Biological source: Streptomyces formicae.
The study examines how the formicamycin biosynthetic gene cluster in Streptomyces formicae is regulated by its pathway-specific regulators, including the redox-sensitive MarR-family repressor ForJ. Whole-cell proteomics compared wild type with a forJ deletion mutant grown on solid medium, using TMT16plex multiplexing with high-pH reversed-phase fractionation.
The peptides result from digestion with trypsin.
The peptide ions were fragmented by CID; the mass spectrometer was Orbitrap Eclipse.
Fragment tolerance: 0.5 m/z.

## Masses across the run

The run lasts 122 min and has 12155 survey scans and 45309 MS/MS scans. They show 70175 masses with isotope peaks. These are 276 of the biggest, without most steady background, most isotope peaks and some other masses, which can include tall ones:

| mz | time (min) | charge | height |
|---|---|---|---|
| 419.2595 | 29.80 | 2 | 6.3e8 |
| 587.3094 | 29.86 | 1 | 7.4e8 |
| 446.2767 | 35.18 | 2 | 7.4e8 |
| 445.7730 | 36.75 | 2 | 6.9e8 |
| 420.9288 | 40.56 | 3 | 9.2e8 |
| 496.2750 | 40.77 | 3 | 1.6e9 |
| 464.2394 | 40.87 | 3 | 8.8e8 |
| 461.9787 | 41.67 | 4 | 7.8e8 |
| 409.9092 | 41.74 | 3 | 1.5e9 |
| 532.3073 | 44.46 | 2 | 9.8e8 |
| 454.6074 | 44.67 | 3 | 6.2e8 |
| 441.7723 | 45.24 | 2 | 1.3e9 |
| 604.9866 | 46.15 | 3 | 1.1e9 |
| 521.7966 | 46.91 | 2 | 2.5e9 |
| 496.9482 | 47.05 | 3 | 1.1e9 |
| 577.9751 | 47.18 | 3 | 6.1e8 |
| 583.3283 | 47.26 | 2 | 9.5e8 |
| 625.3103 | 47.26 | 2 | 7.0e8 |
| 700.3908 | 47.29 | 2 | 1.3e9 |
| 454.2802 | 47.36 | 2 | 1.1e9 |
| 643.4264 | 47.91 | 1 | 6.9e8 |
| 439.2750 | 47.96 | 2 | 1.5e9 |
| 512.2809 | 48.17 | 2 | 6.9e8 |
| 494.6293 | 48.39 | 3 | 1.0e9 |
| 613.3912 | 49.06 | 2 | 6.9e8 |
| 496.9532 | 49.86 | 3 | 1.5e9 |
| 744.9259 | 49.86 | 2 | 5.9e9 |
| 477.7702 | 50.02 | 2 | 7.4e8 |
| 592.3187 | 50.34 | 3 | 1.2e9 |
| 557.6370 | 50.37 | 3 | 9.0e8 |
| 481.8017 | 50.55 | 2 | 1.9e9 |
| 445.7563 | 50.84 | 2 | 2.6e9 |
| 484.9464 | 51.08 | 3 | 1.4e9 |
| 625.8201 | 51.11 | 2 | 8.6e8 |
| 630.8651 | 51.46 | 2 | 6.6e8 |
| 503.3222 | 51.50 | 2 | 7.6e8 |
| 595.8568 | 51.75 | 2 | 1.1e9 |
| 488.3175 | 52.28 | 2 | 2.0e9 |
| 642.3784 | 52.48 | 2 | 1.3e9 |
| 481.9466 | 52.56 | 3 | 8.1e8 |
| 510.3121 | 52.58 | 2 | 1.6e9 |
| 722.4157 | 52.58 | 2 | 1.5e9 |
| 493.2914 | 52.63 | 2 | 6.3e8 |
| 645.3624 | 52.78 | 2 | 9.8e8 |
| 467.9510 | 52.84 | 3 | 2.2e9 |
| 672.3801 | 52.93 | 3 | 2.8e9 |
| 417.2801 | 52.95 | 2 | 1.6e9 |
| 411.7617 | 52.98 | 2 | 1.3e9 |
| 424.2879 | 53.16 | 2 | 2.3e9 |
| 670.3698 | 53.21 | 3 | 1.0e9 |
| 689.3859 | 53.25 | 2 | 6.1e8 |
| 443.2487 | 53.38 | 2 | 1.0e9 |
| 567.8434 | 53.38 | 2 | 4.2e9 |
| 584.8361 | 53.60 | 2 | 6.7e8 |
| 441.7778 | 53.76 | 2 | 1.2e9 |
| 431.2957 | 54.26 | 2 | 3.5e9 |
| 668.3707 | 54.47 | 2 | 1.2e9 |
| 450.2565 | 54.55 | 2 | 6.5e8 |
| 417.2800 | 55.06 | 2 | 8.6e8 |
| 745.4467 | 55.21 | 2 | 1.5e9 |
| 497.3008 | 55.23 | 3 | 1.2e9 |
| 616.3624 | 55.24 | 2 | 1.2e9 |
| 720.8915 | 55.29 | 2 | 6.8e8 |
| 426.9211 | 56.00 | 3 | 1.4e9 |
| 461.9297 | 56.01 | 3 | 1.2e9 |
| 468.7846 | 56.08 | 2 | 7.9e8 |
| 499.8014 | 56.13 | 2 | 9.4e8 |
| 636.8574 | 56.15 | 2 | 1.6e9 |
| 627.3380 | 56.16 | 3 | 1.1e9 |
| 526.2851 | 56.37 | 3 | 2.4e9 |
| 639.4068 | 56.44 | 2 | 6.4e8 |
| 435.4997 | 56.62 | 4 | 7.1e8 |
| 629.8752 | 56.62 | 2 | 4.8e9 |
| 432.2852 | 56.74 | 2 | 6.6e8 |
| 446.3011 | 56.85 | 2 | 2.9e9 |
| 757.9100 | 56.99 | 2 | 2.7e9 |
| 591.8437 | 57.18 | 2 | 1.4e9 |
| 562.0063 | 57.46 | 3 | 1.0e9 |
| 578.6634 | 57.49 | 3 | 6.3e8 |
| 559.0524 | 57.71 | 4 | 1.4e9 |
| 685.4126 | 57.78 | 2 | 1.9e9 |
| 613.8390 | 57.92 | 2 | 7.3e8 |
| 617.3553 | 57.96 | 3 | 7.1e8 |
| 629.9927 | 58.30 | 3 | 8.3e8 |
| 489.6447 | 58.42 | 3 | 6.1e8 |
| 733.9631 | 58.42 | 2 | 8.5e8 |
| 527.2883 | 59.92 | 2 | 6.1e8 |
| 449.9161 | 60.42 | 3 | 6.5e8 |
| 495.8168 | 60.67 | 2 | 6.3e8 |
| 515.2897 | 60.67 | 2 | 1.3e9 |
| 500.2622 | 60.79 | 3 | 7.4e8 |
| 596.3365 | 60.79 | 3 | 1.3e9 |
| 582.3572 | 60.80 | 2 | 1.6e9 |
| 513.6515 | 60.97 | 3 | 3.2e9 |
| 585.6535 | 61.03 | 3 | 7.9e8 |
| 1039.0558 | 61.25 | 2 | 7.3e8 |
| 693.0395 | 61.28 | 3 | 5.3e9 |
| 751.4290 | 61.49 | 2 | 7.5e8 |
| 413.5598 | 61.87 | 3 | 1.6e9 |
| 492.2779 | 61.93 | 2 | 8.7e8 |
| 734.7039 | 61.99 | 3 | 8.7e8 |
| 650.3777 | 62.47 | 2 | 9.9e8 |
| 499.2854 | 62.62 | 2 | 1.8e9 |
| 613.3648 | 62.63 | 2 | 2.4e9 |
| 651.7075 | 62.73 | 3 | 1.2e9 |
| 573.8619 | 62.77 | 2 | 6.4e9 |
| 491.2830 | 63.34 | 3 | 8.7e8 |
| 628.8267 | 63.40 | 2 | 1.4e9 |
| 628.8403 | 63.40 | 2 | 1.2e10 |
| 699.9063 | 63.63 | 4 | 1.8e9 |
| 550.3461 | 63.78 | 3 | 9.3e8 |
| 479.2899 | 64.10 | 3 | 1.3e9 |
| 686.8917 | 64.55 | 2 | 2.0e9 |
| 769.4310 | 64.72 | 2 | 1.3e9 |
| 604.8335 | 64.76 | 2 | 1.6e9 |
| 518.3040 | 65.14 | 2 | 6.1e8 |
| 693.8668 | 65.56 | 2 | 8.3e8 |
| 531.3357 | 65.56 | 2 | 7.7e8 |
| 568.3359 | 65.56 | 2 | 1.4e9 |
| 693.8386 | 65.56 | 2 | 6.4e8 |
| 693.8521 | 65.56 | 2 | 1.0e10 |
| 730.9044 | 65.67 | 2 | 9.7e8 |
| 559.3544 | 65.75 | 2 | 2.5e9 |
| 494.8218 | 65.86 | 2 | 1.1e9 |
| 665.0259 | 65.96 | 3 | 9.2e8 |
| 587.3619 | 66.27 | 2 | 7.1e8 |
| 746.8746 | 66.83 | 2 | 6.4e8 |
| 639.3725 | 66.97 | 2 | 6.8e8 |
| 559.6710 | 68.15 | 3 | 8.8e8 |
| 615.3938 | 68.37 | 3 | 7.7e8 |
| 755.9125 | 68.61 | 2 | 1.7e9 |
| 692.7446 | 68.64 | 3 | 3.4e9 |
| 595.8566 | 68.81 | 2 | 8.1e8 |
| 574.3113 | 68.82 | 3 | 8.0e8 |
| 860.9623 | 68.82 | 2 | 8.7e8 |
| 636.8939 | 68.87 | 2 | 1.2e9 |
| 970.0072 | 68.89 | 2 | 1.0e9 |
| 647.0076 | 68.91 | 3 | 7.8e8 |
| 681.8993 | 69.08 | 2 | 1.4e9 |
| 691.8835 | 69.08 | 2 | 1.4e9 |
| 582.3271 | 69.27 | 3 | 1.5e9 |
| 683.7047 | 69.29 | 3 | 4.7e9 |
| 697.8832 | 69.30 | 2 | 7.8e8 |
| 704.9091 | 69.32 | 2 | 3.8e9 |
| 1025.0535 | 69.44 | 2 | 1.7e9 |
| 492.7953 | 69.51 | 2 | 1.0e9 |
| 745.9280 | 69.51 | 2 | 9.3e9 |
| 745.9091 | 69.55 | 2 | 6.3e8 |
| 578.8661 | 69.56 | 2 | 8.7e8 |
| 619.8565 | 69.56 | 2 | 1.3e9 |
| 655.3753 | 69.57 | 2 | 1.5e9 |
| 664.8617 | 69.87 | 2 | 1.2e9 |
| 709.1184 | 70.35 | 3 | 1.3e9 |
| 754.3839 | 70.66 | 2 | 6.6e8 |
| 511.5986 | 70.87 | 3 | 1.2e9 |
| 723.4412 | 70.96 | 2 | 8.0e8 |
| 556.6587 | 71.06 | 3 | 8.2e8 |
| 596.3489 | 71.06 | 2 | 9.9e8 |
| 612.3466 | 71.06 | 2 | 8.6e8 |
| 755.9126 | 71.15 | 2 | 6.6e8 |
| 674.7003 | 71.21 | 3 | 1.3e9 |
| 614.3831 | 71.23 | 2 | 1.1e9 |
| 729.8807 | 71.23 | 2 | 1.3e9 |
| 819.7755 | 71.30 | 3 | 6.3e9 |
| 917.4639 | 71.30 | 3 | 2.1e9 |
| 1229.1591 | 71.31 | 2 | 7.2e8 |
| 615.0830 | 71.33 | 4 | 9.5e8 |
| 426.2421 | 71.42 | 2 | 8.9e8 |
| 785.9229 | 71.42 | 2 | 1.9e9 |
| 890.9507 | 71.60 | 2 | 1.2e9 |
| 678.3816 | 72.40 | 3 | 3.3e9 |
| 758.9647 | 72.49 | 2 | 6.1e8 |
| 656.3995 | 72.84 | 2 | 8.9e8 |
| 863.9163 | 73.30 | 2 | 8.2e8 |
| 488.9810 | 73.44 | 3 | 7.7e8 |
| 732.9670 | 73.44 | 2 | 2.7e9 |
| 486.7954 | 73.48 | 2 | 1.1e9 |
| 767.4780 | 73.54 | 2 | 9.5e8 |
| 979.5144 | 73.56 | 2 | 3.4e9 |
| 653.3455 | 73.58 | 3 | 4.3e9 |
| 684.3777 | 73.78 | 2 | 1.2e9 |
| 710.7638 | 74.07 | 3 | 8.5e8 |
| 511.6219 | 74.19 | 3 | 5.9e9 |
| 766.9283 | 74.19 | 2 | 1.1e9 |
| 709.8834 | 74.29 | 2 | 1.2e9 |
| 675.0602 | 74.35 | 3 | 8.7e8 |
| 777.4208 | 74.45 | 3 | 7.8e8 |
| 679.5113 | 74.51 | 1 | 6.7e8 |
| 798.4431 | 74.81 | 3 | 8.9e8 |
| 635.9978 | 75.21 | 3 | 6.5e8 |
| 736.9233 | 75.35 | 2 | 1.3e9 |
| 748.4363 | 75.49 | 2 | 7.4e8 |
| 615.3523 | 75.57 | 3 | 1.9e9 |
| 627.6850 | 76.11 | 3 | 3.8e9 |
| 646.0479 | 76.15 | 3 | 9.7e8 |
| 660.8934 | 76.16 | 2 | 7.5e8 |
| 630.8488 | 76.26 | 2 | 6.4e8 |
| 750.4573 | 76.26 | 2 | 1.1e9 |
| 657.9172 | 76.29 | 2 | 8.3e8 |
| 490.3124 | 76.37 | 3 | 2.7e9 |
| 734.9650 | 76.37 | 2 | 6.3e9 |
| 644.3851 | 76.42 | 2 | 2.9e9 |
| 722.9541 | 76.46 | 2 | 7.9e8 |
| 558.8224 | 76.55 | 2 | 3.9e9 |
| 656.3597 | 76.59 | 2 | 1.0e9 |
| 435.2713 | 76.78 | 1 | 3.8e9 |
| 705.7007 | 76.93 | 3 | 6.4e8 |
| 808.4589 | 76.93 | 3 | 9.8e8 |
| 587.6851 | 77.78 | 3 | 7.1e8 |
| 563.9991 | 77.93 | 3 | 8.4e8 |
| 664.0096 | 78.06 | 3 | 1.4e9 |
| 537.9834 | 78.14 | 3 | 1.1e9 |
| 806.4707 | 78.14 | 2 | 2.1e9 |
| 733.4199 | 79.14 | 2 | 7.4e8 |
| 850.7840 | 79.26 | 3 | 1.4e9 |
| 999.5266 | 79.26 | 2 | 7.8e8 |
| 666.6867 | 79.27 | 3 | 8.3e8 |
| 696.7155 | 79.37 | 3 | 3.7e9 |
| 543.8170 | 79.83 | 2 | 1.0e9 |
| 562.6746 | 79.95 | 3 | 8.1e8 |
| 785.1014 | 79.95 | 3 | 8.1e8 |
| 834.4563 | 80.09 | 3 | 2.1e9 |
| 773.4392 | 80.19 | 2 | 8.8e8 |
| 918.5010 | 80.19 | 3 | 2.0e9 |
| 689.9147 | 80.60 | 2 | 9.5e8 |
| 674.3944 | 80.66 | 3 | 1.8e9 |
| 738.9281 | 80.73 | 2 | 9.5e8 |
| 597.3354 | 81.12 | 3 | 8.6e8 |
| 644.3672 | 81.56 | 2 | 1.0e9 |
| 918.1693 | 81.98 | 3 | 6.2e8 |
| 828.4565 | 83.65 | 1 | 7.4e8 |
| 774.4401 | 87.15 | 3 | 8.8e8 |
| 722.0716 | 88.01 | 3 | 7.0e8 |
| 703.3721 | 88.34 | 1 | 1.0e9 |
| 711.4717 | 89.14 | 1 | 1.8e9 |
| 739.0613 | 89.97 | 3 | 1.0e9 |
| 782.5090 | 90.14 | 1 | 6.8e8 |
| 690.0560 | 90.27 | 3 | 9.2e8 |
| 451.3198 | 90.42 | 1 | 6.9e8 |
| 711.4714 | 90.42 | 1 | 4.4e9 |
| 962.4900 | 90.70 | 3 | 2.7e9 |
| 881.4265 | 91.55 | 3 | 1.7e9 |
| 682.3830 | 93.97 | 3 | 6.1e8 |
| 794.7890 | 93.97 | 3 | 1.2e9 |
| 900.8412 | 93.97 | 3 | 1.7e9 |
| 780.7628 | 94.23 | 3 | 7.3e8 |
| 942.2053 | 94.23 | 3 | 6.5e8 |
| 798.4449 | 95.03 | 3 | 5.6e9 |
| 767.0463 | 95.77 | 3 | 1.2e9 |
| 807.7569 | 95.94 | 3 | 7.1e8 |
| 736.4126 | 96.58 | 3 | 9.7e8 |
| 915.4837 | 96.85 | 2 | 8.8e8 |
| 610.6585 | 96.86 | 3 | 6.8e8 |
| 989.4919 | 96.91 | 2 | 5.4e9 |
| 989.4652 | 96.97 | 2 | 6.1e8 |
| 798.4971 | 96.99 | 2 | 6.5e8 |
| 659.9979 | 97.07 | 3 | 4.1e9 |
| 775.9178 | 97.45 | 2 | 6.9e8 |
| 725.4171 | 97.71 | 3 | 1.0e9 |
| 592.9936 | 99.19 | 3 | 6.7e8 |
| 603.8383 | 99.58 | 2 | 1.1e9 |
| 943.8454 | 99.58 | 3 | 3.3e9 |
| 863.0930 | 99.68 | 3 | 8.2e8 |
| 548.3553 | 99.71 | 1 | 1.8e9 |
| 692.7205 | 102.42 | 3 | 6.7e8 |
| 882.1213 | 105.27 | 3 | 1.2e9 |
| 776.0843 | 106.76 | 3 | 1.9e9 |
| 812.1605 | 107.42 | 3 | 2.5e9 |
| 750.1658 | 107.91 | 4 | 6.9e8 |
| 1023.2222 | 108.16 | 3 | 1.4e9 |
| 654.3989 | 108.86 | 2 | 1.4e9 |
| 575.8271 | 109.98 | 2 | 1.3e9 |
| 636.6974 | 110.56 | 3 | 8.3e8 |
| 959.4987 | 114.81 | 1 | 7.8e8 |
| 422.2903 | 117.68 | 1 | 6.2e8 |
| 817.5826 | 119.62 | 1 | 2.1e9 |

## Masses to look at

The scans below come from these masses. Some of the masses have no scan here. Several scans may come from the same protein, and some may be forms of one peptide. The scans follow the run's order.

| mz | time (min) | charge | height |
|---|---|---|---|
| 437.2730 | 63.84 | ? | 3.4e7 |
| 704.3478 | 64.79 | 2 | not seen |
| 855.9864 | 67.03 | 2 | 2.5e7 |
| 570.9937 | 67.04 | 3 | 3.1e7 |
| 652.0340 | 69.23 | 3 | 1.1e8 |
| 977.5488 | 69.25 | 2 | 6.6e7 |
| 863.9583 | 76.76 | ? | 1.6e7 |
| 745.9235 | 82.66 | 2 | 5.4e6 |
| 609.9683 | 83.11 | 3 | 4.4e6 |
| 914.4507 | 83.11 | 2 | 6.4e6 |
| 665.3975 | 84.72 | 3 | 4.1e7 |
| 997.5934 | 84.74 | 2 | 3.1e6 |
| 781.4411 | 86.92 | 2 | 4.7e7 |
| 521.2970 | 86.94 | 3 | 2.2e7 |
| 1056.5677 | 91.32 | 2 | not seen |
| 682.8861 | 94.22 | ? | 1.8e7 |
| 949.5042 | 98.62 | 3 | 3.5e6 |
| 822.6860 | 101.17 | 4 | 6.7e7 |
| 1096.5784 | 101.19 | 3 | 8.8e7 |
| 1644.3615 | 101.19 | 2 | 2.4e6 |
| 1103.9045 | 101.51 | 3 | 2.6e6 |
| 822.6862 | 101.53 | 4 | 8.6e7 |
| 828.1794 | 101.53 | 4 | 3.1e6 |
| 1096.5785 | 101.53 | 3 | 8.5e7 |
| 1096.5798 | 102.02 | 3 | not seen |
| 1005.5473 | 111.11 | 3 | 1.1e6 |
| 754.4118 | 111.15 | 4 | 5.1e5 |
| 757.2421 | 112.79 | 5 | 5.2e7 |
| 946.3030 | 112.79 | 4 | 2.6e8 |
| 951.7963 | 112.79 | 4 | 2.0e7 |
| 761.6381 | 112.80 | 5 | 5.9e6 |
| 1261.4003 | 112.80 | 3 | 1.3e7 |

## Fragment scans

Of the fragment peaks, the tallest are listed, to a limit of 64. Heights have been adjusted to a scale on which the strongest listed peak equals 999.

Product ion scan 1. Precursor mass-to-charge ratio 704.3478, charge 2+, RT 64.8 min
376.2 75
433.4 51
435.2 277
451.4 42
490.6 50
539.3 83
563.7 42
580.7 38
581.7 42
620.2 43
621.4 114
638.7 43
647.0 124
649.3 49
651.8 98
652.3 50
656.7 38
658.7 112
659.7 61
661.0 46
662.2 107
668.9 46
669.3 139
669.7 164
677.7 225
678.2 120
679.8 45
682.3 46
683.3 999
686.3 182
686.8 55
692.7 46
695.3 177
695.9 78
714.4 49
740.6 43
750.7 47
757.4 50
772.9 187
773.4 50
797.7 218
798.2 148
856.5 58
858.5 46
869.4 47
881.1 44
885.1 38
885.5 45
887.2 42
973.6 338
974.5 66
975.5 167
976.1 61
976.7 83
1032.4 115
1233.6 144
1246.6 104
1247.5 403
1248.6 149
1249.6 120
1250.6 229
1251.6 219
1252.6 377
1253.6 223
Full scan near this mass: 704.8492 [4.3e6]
Putative peptide: [+304.2071]-AYFATDMER (high, 99%)
Source protein: Chaperonin GroEL (groEL, A0A291QB28)
Fragment matches:
435.2,y3
869.4,y7
1032.4,y8
376.2,b1
539.3,b2
686.3,b3
757.4,b4
858.5,b5
973.6,b6
1233.6,b8
695.3,precursor-H2O++
974.5,b6 13C

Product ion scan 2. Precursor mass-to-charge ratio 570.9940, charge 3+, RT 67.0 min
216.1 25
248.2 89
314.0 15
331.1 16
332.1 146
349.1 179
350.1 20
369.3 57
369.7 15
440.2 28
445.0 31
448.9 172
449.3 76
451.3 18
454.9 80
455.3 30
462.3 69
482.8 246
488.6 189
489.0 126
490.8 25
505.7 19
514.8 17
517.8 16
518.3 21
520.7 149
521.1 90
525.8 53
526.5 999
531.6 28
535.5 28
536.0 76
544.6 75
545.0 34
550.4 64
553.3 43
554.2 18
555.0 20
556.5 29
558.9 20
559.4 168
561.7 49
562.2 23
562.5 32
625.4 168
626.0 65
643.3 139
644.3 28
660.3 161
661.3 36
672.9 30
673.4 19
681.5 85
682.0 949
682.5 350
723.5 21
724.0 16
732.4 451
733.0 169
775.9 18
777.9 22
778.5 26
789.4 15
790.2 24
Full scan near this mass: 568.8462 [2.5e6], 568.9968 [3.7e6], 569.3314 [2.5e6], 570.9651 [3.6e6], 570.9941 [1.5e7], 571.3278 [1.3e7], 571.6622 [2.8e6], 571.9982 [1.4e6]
Putative peptide: [+304.2071]-K[+304.2071]WGAPTITND (high, 99%)
Source protein: Chaperonin GroEL (groEL, A0A291QB28)
Fragment matches:
248.2,y2
349.1,y3
660.3,y6
526.5,b4++
625.4,b6++
682.0,b7++
732.4,b8++
332.1,y3-NH3
643.3,y6-NH3
350.1,y3 13C
644.3,y6-NH3 13C
661.3,y6 13C

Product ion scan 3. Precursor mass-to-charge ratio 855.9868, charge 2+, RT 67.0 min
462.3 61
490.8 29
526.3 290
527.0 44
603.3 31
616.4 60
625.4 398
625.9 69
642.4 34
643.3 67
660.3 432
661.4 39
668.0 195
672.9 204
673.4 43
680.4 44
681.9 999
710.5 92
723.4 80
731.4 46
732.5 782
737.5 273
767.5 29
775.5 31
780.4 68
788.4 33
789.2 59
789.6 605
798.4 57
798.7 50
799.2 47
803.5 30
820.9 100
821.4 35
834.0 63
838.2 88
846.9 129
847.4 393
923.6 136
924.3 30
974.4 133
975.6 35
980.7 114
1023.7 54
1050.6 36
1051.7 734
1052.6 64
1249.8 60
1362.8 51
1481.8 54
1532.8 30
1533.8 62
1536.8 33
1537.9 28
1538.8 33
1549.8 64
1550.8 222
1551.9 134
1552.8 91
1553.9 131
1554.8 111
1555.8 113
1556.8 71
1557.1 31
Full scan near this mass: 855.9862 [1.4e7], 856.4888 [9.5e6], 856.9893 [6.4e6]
The same neutral mass as scan 2, in a different charge state and at about the same time. The peaks in common include scan 2's b6++, b7++, b8++ and y6.
Putative peptide: [+304.2071]-K[+304.2071]WGAPTITND (high, 99%)
Source protein: Chaperonin GroEL (groEL, A0A291QB28)
Fragment matches:
462.3,y4
660.3,y6
731.4,y7
788.4,y8
974.4,y9
737.5,b1
923.6,b2
980.7,b3
1051.7,b4
1249.8,b6
625.4,b6++
1362.8,b7
681.9,b7++
732.5,b8++
789.6,b9++
642.4,y6-H2O
643.3,y6-NH3
1023.7,a4
847.4,precursor-H2O++
661.4,y6 13C
975.6,y9 13C
1052.6,b4 13C

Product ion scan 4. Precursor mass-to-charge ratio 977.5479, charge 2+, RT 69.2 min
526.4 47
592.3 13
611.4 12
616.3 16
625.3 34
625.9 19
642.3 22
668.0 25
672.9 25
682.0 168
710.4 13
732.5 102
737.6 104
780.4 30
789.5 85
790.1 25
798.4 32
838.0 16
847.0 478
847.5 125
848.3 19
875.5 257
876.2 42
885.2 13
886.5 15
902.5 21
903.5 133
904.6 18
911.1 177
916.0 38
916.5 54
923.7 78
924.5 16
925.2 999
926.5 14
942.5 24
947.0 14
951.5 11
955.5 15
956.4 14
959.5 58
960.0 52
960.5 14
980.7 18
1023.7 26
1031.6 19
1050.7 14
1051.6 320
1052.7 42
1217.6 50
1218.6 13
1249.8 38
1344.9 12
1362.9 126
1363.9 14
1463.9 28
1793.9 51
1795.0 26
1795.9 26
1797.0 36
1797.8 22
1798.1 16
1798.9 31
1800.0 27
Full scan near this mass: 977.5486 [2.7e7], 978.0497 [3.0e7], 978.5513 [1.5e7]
Compared with scan 2, this peptide measures about 243.12 Da heavier. The peaks in common include that scan's b6++, b7++ and b8++. Shifted by that mass: scan 2's y6 to 903.5 (y9 here).
Putative peptide: [+304.2071]-K[+304.2071]WGAPTITNDGVS (high, 99%)
Source protein: Chaperonin GroEL (groEL, A0A291QB28)
Fragment matches:
903.5,y9
1217.6,y12
737.6,b1
923.7,b2
980.7,b3
1051.6,b4
1249.8,b6
625.3,b6++
1362.9,b7
682.0,b7++
1463.9,b8
732.5,b8++
847.0,b10++
875.5,b11++
925.2,b12++
1023.7,a4
789.5,b9++ or y8-NH3
904.6,y9 13C
924.5,b2 13C
1052.7,b4 13C
1218.6,y12 13C
1363.9,b7 13C

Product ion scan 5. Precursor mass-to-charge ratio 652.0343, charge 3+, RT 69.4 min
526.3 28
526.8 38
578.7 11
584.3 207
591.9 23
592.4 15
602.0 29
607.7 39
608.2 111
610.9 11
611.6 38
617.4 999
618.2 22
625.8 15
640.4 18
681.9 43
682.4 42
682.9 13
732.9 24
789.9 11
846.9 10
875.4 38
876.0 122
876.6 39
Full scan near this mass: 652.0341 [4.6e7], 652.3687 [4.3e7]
Putative peptide: [+304.2071]-K[+304.2071]WGAPTITNDGVS (high, 99%)
Source protein: Chaperonin GroEL (groEL, A0A291QB28)
Fragment matches:
526.3,b4++
681.9,b7++
876.0,b11++
617.4,b6-NH3++ or b12+++

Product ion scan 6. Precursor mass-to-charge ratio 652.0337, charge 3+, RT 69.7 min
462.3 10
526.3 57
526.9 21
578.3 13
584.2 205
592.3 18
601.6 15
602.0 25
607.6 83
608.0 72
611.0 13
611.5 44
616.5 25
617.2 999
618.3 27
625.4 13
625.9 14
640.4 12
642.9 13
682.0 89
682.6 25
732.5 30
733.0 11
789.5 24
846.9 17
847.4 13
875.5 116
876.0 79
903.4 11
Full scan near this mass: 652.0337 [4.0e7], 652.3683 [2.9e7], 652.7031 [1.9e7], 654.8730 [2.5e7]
Same precursor as scan 5 and at about the same time. Recurring here: scan 5's b4++, b7++ and b11++.
Putative peptide: [+304.2071]-K[+304.2071]WGAPTITNDGVS (high, 99%)
Source protein: Chaperonin GroEL (groEL, A0A291QB28)
Fragment matches:
526.3,b4++
682.0,b7++
732.5,b8++
875.5,b11++
616.5,b6-H2O++
617.2,b6-NH3++ or b12+++

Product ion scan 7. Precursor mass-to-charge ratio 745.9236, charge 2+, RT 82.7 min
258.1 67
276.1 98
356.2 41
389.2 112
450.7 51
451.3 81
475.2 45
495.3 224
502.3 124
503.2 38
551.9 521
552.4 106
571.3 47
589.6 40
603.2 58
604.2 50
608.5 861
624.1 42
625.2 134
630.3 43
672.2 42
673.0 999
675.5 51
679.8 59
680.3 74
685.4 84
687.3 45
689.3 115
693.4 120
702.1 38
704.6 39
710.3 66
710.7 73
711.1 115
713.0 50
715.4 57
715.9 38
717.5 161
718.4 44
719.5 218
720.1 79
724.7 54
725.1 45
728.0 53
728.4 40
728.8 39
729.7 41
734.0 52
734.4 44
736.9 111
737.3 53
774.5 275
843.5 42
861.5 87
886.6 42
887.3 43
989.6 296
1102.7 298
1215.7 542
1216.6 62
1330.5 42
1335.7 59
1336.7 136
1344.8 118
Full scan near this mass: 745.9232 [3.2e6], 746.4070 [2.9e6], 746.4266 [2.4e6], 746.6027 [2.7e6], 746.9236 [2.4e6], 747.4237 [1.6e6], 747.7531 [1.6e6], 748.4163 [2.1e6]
Putative peptide: [+304.2071]-AVEAVSGALLEQ (high, 99%)
Source protein: Chaperonin GroEL (groEL, A0A291QB28)
Fragment matches:
276.1,y2
389.2,y3
502.3,y4
630.3,y6
717.5,y7
475.2,b2
675.5,b4
774.5,b5
861.5,b6
989.6,b8
1102.7,b9
1215.7,b10
1344.8,b11
258.1,y2-H2O
843.5,b6-H2O
736.9,precursor-H2O++
503.2,y4 13C
718.4,y7 13C
1216.6,b10 13C

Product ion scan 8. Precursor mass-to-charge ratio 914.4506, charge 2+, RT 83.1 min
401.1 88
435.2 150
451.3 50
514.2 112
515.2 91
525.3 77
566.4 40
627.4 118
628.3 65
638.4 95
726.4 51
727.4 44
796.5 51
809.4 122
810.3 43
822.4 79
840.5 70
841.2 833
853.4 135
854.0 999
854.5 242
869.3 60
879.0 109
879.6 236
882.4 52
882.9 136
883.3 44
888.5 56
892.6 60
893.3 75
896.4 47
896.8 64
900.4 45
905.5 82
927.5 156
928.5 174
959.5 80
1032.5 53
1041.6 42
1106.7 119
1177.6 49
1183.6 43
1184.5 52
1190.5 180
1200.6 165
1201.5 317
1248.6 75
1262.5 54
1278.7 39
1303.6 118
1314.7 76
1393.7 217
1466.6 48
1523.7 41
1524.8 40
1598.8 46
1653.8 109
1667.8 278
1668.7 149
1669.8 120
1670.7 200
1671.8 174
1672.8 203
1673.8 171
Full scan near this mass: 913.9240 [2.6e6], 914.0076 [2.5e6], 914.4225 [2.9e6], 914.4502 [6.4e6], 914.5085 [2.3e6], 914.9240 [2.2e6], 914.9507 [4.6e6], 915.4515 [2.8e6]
Compared with scan 1, this peptide measures about 420.21 Da heavier. Recurring here: scan 1's y3, y7 and y8. Moved by the same mass: that scan's b1 to 796.5 (b5 here), b2 to 959.5 (b6 here), b3 to 1106.7 (b7 here), b4 to 1177.6 (b8 here), b5 to 1278.7 (b9 here).
Putative peptide: [+304.2071]-GYISAYFATDMER (fairly high, 90%)
Source protein: Chaperonin GroEL (groEL, A0A291QB28)
Fragment matches:
435.2,y3
869.3,y7
1032.5,y8
1190.5,y10
1303.6,y11
1466.6,y12
525.3,b2
638.4,b3
796.5,b5
959.5,b6
1106.7,b7
1177.6,b8
1278.7,b9
1393.7,b10
1524.8,b11
1653.8,b12
905.5,precursor-H2O++

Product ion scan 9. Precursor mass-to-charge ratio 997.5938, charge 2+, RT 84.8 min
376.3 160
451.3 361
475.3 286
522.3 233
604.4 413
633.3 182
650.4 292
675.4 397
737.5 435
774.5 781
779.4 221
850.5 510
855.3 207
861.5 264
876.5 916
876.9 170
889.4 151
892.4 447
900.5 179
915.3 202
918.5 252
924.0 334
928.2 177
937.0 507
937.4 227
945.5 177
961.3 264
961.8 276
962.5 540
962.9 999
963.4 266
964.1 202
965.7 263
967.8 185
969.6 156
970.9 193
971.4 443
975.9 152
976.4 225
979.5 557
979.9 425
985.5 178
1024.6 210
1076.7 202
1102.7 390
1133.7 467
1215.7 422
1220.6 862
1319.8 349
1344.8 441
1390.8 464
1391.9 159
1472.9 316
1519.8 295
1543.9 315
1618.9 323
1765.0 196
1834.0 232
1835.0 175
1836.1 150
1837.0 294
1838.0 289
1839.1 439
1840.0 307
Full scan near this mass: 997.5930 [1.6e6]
Relative to scan 7, this peptide measures about 503.34 Da heavier. Recurring here: that scan's b2, b4, b5, b6, b9, b10 and b11. Shifted by that mass: scan 7's y2 to 779.4 (y4 here), y3 to 892.4 (y5 here), y6 to 1133.7 (y8 here), y7 to 1220.6 (y9 here).
Putative peptide: [+304.2071]-AVEAVSGALLEQAK[+304.2071] (high, 99%)
Source protein: Chaperonin GroEL (groEL, A0A291QB28)
Fragment matches:
451.3,y1
522.3,y2
650.4,y3
779.4,y4
892.4,y5
1076.7,y7
1133.7,y8
1220.6,y9
1319.8,y10
1390.8,y11
1519.8,y12
1618.9,y13
376.3,b1
475.3,b2
604.4,b3
675.4,b4
774.5,b5
861.5,b6
918.5,b7
1102.7,b9
1215.7,b10
1344.8,b11
1472.9,b12
1543.9,b13
900.5,b7-H2O
1391.9,y11 13C

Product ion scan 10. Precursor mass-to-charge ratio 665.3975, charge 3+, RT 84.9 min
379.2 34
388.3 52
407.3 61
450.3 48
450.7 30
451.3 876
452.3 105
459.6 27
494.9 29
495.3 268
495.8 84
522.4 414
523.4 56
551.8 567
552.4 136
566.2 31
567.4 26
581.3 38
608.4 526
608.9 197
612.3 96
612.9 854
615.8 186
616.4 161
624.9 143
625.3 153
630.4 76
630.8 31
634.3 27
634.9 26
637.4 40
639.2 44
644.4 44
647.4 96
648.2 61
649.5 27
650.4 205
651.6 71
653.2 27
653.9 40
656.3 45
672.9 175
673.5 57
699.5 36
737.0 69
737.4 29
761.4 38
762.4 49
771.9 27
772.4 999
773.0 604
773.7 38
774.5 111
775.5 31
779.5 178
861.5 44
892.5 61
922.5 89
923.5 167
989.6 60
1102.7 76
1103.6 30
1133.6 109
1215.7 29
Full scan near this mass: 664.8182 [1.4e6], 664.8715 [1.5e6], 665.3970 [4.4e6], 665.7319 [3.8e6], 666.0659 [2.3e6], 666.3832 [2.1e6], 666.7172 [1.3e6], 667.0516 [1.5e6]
The same neutral mass as scan 9, in a different charge state and at about the same time. Shared peaks include that scan's b9, b10, y1, y2, y3, y4, y5 and y8.
Putative peptide: [+304.2071]-AVEAVSGALLEQAK[+304.2071] (high, 99%)
Source protein: Chaperonin GroEL (groEL, A0A291QB28)
Fragment matches:
451.3,y1
522.4,y2
650.4,y3
779.5,y4
892.5,y5
1133.6,y8
774.5,b5
861.5,b6
989.6,b8
495.3,b8++
1102.7,b9
551.8,b9++
1215.7,b10
608.4,b10++
672.9,b11++
737.0,b12++
772.4,b13++
761.4,y4-H2O
762.4,y4-NH3
647.4,a4
452.3,y1 13C
523.4,y2 13C
651.6,y3 13C
775.5,b5 13C
1103.6,b9 13C

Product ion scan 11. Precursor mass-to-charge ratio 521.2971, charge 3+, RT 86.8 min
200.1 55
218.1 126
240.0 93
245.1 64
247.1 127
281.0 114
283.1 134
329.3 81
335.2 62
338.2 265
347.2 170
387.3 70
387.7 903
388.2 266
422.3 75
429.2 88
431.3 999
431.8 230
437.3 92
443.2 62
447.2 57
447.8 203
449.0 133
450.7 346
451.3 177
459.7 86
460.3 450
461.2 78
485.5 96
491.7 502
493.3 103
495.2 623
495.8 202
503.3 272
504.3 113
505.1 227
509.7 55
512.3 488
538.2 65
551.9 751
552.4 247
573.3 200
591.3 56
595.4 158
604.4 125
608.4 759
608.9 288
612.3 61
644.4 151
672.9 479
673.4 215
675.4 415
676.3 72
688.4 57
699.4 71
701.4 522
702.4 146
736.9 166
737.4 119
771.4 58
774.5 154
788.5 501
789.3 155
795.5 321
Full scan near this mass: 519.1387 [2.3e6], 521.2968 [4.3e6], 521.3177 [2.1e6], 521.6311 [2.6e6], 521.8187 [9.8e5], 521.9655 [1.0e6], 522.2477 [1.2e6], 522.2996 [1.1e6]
Against scan 7, the neutral mass is about 71.04 Da heavier. Recurring here: that scan's b4 and b5. Shifted by that mass: scan 7's y2 to 347.2 (y3 here), y3 to 460.3 (y4 here), y4 to 573.3 (y5 here), y6 to 701.4 (y7 here), y7 to 788.5 (y8 here).
Putative peptide: [+304.2071]-AVEAVSGALLEQA (high, 99%)
Source protein: Chaperonin GroEL (groEL, A0A291QB28)
Fragment matches:
218.1,y2
347.2,y3
460.3,y4
573.3,y5
644.4,y6
701.4,y7
788.5,y8
604.4,b3
675.4,b4
774.5,b5
431.3,b6++
459.7,b7++
495.2,b8++
551.9,b9++
608.4,b10++
672.9,b11++
736.9,b12++
200.1,y2-H2O
443.2,y4-NH3
771.4,y8-NH3
422.3,b6-H2O++
447.2,a2
461.2,y4 13C
676.3,b4 13C
702.4,y7 13C
789.3,y8 13C

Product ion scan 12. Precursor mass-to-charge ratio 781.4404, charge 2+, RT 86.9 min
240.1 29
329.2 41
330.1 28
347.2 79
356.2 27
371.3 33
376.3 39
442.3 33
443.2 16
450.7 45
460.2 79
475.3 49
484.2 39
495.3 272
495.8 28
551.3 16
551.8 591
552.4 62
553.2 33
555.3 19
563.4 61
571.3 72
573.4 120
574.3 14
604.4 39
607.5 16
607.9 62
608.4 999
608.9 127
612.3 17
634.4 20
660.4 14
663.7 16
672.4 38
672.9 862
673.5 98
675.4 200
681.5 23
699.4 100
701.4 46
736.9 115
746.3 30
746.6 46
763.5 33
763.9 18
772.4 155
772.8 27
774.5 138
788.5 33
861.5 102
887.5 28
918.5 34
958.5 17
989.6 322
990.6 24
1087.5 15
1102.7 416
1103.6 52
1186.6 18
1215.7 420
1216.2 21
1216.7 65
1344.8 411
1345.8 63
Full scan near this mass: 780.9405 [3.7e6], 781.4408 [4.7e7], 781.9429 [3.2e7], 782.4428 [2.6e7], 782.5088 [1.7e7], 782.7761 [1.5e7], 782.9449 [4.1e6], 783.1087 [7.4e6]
Same neutral mass as scan 11, in a different charge state and at about the same time. Recurring here: that scan's b3, b4, b5, y3, y4, y5, y7 and y8.
Putative peptide: [+304.2071]-AVEAVSGALLEQA (high, 99%)
Source protein: Chaperonin GroEL (groEL, A0A291QB28)
Fragment matches:
347.2,y3
460.2,y4
573.4,y5
701.4,y7
788.5,y8
887.5,y9
376.3,b1
475.3,b2
604.4,b3
675.4,b4
774.5,b5
861.5,b6
918.5,b7
989.6,b8
1102.7,b9
1215.7,b10
1344.8,b11
329.2,y3-H2O
442.3,y4-H2O
746.6,a5
772.4,precursor-H2O++
574.3,y5 13C
990.6,b8 13C
1103.6,b9 13C
1345.8,b11 13C

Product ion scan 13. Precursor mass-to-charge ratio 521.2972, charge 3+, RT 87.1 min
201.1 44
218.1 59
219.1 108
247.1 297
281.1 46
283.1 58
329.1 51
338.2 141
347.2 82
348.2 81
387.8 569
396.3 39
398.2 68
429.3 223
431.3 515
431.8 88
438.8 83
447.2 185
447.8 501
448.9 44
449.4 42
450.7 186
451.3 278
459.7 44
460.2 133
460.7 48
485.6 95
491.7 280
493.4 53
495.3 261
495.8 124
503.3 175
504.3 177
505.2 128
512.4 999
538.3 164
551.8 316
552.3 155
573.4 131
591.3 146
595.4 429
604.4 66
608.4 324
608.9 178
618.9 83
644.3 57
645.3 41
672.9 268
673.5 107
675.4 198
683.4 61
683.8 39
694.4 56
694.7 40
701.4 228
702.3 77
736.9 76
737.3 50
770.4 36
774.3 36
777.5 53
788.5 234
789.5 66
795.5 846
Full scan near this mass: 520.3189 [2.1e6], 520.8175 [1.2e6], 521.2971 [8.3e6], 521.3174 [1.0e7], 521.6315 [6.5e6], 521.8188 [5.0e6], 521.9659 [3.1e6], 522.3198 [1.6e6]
Same precursor as scan 11 and at about the same time. Recurring here: scan 11's b11++, y2, y3, y4, y5, y6, y7 and y8.
Putative peptide: [+304.2071]-AVEAVSGALLEQA (fairly high, 90%)
Source protein: Chaperonin GroEL (groEL, A0A291QB28)
Fragment matches:
218.1,y2
347.2,y3
460.2,y4
573.4,y5
644.3,y6
701.4,y7
788.5,y8
604.4,b3
675.4,b4
774.3,b5
387.8,b5++
431.3,b6++
459.7,b7++
495.3,b8++
551.8,b9++
608.4,b10++
672.9,b11++
201.1,y2-NH3
329.1,y3-H2O
702.3,y7 13C
789.5,y8 13C

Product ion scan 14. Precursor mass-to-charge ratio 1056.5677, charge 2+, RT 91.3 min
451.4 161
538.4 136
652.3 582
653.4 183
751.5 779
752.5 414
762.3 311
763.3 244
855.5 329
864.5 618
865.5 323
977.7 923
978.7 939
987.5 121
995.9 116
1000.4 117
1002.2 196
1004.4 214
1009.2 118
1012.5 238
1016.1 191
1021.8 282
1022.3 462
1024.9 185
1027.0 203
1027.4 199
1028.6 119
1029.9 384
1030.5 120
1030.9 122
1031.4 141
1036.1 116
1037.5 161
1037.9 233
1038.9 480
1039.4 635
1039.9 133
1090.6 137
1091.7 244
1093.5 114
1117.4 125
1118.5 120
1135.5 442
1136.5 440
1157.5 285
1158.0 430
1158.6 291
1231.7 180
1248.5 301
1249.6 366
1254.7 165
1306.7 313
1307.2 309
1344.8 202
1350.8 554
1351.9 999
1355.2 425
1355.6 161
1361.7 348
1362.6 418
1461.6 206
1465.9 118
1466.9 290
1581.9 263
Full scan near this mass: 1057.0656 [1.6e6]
Putative peptide: MEASLDDPYILIVNSK[+304.2071] (high, 99%)
Source protein: Chaperonin GroEL (groEL, A0A291QB28)
Fragment matches:
451.4,y1
538.4,y2
652.3,y3
751.5,y4
864.5,y5
977.7,y6
1090.6,y7
1350.8,y9
1465.9,y10
762.3,b7
1022.3,b9
1135.5,b10
1248.5,b11
1361.7,b12
1004.4,b9-H2O
1117.4,b10-H2O
653.4,y3 13C
752.5,y4 13C
865.5,y5 13C

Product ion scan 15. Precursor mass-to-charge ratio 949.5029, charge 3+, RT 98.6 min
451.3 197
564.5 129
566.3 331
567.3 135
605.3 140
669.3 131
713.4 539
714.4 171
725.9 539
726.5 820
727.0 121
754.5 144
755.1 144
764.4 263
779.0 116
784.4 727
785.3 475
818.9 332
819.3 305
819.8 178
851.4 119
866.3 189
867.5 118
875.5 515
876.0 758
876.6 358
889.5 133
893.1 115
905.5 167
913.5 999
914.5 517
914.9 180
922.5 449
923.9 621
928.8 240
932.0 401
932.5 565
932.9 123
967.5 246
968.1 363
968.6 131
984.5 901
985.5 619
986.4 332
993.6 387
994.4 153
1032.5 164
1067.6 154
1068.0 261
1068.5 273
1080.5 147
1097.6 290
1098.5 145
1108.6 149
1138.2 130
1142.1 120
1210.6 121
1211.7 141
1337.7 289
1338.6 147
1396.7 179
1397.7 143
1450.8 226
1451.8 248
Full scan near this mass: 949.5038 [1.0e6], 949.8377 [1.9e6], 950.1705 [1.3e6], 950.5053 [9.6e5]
Putative peptide: [+304.2071]-STASISAADTQIGELIAEAM[+15.9949]DK[+304.2071] (high, 99%)
Source protein: Chaperonin GroEL (groEL, A0A291QB28)
Fragment matches:
451.3,y1
566.3,y2
713.4,y3
784.4,y4
913.5,y5
984.5,y6
1097.6,y7
1210.6,y8
1396.7,y10
1142.1,y19++
564.5,b3
764.4,b5
851.4,b6
922.5,b7
993.6,b8
1108.6,b9
1337.7,b11
669.3,b11++
1450.8,b12
725.9,b12++
754.5,b13++
818.9,b14++
876.0,b15++
932.5,b16++
1068.0,b19++
967.5,b17++ or y6-NH3
567.3,y2 13C
714.4,y3 13C
785.3,y4 13C
914.5,y5 13C
985.5,y6 13C
1098.5,y7 13C
1338.6,b11 13C
1397.7,y10 13C
1451.8,b12 13C

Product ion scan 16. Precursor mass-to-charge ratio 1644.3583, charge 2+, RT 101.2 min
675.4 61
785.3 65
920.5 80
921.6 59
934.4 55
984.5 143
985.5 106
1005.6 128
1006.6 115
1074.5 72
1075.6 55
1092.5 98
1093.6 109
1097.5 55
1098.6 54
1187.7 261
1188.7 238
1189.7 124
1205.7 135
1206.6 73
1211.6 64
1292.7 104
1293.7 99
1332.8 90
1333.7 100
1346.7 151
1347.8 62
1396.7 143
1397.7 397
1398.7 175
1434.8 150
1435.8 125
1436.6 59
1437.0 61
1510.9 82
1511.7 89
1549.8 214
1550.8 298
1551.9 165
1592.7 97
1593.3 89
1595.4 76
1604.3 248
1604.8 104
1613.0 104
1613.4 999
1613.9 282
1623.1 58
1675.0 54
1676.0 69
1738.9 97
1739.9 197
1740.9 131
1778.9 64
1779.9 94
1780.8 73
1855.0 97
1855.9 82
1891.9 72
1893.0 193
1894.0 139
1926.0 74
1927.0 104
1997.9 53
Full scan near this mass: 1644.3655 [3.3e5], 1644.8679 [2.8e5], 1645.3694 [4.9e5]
Against scan 15, the neutral mass is about 441.22 Da heavier. Shared peaks include that scan's y6, y7 and y10. Shifted by that mass: scan 15's b3 to 1005.6 (b7 here), b5 to 1205.7 (b9 here), b6 to 1292.7 (b10 here), b8 to 1434.8 (b12 here), b9 to 1549.8 (b13 here).
Putative peptide: [+304.2071]-EQIASTASISAADTQIGELIAEAM[+15.9949]DK[+304.2071] (fairly high, 90%)
Source protein: Chaperonin GroEL (groEL, A0A291QB28)
Fragment matches:
984.5,y6
1097.5,y7
1396.7,y10
1738.9,y13
675.4,b3
934.4,b6
1005.6,b7
1092.5,b8
1205.7,b9
1292.7,b10
1434.8,b12
1549.8,b13
1778.9,b15
1891.9,b16
1074.5,b8-H2O
1187.7,b9-H2O
1346.7,b11-NH3
985.5,y6 13C
1206.6,b9 13C
1293.7,b10 13C
1347.8,b11-NH3 13C
1435.8,b12 13C

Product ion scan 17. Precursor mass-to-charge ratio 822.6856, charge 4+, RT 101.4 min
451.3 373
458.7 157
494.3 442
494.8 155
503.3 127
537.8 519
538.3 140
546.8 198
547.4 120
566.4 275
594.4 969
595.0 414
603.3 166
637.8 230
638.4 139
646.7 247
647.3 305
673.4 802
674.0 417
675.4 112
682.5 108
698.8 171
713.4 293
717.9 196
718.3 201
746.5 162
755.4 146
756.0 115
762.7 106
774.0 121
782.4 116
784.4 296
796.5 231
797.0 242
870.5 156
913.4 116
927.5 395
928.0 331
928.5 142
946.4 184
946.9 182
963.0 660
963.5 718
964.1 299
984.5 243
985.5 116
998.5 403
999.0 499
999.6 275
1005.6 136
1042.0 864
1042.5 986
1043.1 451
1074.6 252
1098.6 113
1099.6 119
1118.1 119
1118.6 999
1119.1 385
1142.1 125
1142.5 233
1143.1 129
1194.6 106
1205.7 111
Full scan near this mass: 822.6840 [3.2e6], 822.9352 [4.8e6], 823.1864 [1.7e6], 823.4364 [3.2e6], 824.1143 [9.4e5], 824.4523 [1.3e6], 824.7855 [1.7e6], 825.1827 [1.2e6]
Same neutral mass as scan 16, at another charge and at about the same time. Recurring here: scan 16's b3, b7, b9 and y6.
Putative peptide: [+304.2071]-EQIASTASISAADTQIGELIAEAM[+15.9949]DK[+304.2071] (high, 99%)
Source protein: Chaperonin GroEL (groEL, A0A291QB28)
Fragment matches:
451.3,y1
566.4,y2
713.4,y3
784.4,y4
913.4,y5
984.5,y6
870.5,y13++
927.5,y14++
963.5,y15++
998.5,y16++
1042.5,y17++
1098.6,y18++
1142.1,y19++
675.4,b3
746.5,b4
1005.6,b7
1205.7,b9
946.4,b16++
1074.6,b8-H2O
647.3,a3
985.5,y6 13C

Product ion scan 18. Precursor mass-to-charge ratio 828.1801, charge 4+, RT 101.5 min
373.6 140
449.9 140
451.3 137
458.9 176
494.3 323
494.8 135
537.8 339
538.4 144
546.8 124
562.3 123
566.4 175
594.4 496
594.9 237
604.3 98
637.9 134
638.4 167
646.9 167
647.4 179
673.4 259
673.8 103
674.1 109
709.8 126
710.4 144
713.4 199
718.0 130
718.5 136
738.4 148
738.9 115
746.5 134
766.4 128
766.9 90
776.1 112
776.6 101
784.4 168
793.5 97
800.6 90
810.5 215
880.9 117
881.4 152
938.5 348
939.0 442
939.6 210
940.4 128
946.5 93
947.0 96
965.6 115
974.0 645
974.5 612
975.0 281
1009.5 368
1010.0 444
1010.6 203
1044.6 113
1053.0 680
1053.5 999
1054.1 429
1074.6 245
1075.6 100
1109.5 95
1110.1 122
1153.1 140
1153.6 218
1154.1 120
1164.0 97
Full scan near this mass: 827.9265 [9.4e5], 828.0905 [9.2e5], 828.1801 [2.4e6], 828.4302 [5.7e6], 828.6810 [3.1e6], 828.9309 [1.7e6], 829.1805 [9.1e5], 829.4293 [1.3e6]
Against scan 17, this peptide measures about 21.98 Da heavier. The peaks in common include scan 17's b4, b16++, y1, y2, y3 and y4. Shifted by that mass, divided by the ion's charge: scan 17's y16++ to 1009.5, y17++ to 1053.5.
Putative peptide: [+304.2071]-EQIASTASISAADTQIGELIAEAM[+15.9949]DK[+304.2071] with a sodium ion in place of a proton (+21.982 Da); the site is not settled (fairly high, 90%)
Source protein: Chaperonin GroEL (groEL, A0A291QB28)
Fragment matches:
451.3,y1
566.4,y2
713.4,y3
784.4,y4
939.0,y14++
974.0,y15++
1009.5,y16++
1053.5,y17++
562.3,b2
746.5,b4
946.5,b16++
1074.6,b8-H2O
647.4,a3
880.9,y13++ or b15-H2O++
1153.1,y19++ or b20++
1075.6,b8-H2O 13C

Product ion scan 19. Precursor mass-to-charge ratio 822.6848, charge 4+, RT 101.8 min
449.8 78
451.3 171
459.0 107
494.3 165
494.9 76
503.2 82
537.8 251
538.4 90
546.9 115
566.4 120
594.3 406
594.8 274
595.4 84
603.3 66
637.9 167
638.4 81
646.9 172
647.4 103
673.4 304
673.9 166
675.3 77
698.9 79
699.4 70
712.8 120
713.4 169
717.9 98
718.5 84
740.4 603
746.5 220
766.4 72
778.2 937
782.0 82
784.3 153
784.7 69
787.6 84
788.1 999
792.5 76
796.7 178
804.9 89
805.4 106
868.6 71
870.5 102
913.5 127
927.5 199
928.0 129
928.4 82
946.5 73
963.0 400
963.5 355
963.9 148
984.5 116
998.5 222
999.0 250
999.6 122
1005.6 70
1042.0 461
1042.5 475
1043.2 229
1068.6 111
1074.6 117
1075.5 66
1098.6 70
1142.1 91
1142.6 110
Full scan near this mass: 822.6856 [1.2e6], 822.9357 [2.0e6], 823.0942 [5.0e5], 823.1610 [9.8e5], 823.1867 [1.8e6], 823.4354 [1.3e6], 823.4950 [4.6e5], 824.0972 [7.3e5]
The same precursor as scan 17 and at about the same time. Recurring here: that scan's y5, y6, y14++, y15++, y16++, y17++, y18++ and y19++.
Putative peptide: [+304.2071]-EQIASTASISAADTQIGELIAEAM[+15.9949]DK[+304.2071] (high, 99%)
Source protein: Chaperonin GroEL (groEL, A0A291QB28)
Fragment matches:
451.3,y1
566.4,y2
713.4,y3
784.3,y4
913.5,y5
984.5,y6
698.9,y10++
927.5,y14++
963.0,y15++
999.0,y16++
1042.5,y17++
1098.6,y18++
1142.1,y19++
675.3,b3
746.5,b4
1005.6,b7
946.5,b16++
1074.6,b8-H2O
647.4,a3

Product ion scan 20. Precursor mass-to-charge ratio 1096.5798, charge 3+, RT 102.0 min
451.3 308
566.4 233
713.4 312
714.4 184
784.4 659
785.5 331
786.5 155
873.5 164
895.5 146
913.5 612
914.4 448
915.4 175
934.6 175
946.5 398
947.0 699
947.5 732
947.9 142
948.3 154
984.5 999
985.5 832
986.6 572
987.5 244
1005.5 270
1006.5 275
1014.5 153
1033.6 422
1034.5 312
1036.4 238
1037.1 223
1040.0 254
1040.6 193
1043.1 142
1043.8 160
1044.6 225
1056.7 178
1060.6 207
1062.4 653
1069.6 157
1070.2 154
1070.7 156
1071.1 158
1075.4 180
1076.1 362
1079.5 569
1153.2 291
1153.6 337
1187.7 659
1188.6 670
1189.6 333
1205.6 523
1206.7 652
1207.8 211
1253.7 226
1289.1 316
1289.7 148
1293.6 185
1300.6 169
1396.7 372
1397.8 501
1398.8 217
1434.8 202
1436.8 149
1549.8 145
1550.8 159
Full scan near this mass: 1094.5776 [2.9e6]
Same neutral mass as scan 17, at another charge. Shared peaks include scan 17's b7, b9, y1, y2, y3, y4, y5 and y6.
Putative peptide: [+304.2071]-EQIASTASISAADTQIGELIAEAM[+15.9949]DK[+304.2071] (fairly high, 90%)
Source protein: Chaperonin GroEL (groEL, A0A291QB28)
Fragment matches:
451.3,y1
566.4,y2
713.4,y3
784.4,y4
913.5,y5
984.5,y6
1396.7,y10
934.6,b6
1005.5,b7
1205.6,b9
1434.8,b12
1549.8,b13
947.0,b16++
1040.0,b18++
895.5,y5-H2O
1187.7,b9-H2O
1188.6,b21++ or b9-NH3
714.4,y3 13C
785.5,y4 13C
914.4,y5 13C
1550.8,b13 13C

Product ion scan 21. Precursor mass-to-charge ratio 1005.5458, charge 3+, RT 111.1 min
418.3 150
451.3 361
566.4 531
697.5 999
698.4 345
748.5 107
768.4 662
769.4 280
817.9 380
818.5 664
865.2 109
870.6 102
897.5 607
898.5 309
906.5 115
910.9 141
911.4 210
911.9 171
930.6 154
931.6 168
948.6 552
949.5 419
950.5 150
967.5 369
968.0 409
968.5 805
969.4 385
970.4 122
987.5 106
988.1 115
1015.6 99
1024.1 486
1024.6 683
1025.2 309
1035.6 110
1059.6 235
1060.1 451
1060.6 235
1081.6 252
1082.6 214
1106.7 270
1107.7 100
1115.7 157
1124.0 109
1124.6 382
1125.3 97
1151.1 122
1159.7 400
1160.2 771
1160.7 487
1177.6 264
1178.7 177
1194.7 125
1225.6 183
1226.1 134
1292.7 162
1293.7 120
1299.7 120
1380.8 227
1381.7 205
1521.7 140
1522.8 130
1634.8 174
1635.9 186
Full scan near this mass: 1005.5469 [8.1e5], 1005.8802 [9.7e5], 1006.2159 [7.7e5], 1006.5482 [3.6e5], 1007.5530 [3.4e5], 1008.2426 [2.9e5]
Compared with scan 15, the neutral mass is about 168.13 Da heavier. The peaks in common include that scan's y1 and y2. Shifted by that mass: scan 15's y5 to 1081.6 (y7 here).
Putative peptide: [+304.2071]-IASTASISAADTQIGELIAEAMDK[+304.2071] (high, 99%)
Source protein: Chaperonin GroEL (groEL, A0A291QB28)
Fragment matches:
451.3,y1
566.4,y2
768.4,y4
897.5,y5
968.5,y6
1081.6,y7
1194.7,y8
1380.8,y10
418.3,b1
748.5,b5
948.6,b7
1035.6,b8
1106.7,b9
1292.7,b11
1521.7,b13
1634.8,b14
817.9,b14++
968.0,b17++
1024.1,b18++
1059.6,b19++
1124.6,b20++
1225.6,b22++
930.6,b7-H2O
697.5,y3 or b12++
1159.7,b21++ or b10-H2O
1177.6,b10 or y8-NH3
769.4,y4 13C
898.5,y5 13C
949.5,b7 13C
969.4,y6 13C
1082.6,y7 13C
1107.7,b9 13C
1293.7,b11 13C
1381.7,y10 13C
1522.8,b13 13C
1635.9,b14 13C

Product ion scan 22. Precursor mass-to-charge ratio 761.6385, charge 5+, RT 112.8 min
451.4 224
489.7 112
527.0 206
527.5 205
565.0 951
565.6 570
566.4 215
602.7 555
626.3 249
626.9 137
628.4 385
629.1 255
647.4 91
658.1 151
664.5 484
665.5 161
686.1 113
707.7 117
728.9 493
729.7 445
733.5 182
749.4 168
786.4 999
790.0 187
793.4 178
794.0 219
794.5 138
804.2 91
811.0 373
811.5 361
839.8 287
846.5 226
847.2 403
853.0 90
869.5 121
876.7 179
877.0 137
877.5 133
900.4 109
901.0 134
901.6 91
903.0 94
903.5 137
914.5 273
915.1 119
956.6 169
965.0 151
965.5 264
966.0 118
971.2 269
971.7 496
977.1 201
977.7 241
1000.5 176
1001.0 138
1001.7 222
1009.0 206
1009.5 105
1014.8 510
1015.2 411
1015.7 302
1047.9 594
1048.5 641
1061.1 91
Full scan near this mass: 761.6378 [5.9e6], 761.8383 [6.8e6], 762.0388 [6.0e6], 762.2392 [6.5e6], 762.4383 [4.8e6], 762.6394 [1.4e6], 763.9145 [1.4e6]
Putative peptide: [+304.2071]-VM[+15.9949]QSGK[+304.2071]PLLIIAEDVEGEALSTLVVNK[+304.2071], carrying a sodium ion in place of a proton (+21.982 Da) at an undetermined site (fairly high, 90%)
Source protein: Chaperonin GroEL (groEL, A0A291QB28)
Fragment matches:
451.4,y1
565.6,y2
664.5,y3
876.7,y5
977.7,y6
965.0,y15++
1000.5,y16++
628.4,b6++
733.5,b8++
790.0,b9++
749.4,b4-NH3
566.4,y2 13C
665.5,y3 13C

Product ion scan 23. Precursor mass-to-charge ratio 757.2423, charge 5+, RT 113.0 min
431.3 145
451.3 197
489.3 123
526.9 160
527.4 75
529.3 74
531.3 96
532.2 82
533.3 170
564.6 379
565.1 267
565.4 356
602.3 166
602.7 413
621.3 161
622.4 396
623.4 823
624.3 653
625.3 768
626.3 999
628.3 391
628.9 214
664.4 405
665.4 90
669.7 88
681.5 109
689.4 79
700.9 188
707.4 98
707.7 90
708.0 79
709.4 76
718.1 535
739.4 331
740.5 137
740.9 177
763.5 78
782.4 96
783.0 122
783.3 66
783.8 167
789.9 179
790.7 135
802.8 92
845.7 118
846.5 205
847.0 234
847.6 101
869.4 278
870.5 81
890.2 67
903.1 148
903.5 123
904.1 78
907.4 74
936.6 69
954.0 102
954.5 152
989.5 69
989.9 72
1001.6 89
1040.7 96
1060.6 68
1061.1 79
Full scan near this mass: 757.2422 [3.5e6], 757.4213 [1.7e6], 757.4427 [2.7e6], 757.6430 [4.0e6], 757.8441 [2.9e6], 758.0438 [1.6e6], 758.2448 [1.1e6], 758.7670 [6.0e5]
Relative to scan 22, this peptide measures about 21.98 Da lighter. The peaks in common include that scan's b6++, b9++, y1 and y3. Moved by the same mass, divided by the ion's charge: that scan's y15++ to 954.5, y16++ to 989.5.
Putative peptide: [+304.2071]-VM[+15.9949]QSGK[+304.2071]PLLIIAEDVEGEALSTLVVNK[+304.2071] (high, 99%)
Source protein: Chaperonin GroEL (groEL, A0A291QB28)
Fragment matches:
451.3,y1
664.4,y3
763.5,y4
689.4,y10++
718.1,y11++
782.4,y12++
954.5,y15++
989.5,y16++
628.3,b6++
789.9,b9++
846.5,b10++
903.1,b11++
1060.6,b14++
533.3,b2-H2O or y7++
665.4,y3 13C

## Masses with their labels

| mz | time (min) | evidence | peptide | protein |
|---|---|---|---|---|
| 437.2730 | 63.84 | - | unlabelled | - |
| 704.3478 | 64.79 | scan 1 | [+304.2071]-AYFATDMER | groEL |
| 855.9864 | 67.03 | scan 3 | [+304.2071]-K[+304.2071]WGAPTITND | groEL |
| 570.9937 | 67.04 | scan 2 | [+304.2071]-K[+304.2071]WGAPTITND | groEL |
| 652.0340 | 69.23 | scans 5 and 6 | [+304.2071]-K[+304.2071]WGAPTITNDGVS | groEL |
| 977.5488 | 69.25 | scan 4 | [+304.2071]-K[+304.2071]WGAPTITNDGVS | groEL |
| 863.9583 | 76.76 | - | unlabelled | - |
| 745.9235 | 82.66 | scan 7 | [+304.2071]-AVEAVSGALLEQ | groEL |
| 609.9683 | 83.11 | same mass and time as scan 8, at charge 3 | [+304.2071]-GYISAYFATDMER | groEL |
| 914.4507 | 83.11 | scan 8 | [+304.2071]-GYISAYFATDMER | groEL |
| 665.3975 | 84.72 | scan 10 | [+304.2071]-AVEAVSGALLEQAK[+304.2071] | groEL |
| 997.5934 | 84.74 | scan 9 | [+304.2071]-AVEAVSGALLEQAK[+304.2071] | groEL |
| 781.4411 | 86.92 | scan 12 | [+304.2071]-AVEAVSGALLEQA | groEL |
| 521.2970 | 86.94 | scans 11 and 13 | [+304.2071]-AVEAVSGALLEQA | groEL |
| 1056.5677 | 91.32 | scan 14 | MEASLDDPYILIVNSK[+304.2071] | groEL |
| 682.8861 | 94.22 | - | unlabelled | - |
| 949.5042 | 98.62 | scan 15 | [+304.2071]-STASISAADTQIGELIAEAM[+15.9949]DK[+304.2071] | groEL |
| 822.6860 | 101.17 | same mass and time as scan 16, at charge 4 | [+304.2071]-EQIASTASISAADTQIGELIAEAM[+15.9949]DK[+304.2071] | groEL |
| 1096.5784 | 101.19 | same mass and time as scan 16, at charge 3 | [+304.2071]-EQIASTASISAADTQIGELIAEAM[+15.9949]DK[+304.2071] | groEL |
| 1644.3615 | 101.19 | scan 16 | [+304.2071]-EQIASTASISAADTQIGELIAEAM[+15.9949]DK[+304.2071] | groEL |
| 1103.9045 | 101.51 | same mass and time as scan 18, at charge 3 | [+304.2071]-EQIASTASISAADTQIGELIAEAM[+15.9949]DK[+304.2071] with a sodium ion in place of a proton (+21.982 Da) (unlocalised) | groEL |
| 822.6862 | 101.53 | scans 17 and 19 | [+304.2071]-EQIASTASISAADTQIGELIAEAM[+15.9949]DK[+304.2071] | groEL |
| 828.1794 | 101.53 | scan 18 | [+304.2071]-EQIASTASISAADTQIGELIAEAM[+15.9949]DK[+304.2071] + a sodium ion in place of a proton (+21.982 Da) (site open) | groEL |
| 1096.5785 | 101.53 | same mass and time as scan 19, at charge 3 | [+304.2071]-EQIASTASISAADTQIGELIAEAM[+15.9949]DK[+304.2071] | groEL |
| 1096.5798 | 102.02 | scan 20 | [+304.2071]-EQIASTASISAADTQIGELIAEAM[+15.9949]DK[+304.2071] | groEL |
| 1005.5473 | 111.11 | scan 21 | [+304.2071]-IASTASISAADTQIGELIAEAMDK[+304.2071] | groEL |
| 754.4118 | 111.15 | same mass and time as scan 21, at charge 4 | [+304.2071]-IASTASISAADTQIGELIAEAMDK[+304.2071] | groEL |
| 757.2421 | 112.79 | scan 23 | [+304.2071]-VM[+15.9949]QSGK[+304.2071]PLLIIAEDVEGEALSTLVVNK[+304.2071] | groEL |
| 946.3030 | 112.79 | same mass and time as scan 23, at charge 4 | [+304.2071]-VM[+15.9949]QSGK[+304.2071]PLLIIAEDVEGEALSTLVVNK[+304.2071] | groEL |
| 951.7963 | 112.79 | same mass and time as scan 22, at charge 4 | [+304.2071]-VM[+15.9949]QSGK[+304.2071]PLLIIAEDVEGEALSTLVVNK[+304.2071] with a sodium ion in place of a proton (+21.982 Da); the site is not settled | groEL |
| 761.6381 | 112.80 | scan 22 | [+304.2071]-VM[+15.9949]QSGK[+304.2071]PLLIIAEDVEGEALSTLVVNK[+304.2071] and a sodium ion in place of a proton (+21.982 Da), position not fixed by the fragments | groEL |
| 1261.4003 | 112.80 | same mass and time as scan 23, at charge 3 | [+304.2071]-VM[+15.9949]QSGK[+304.2071]PLLIIAEDVEGEALSTLVVNK[+304.2071] | groEL |

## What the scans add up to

- Scans 1, 2, 3, 4, 5, 6, 7, 8, 9, 10, 11, 12, 13, 14, 15, 16, 17, 18, 19, 20, 21, 22 and 23: 12 peptides of Chaperonin GroEL (groEL, A0A291QB28). These scans cover residues 42-54, 122-135, 141-166, 196-224 and 238-264 of its 541 residues.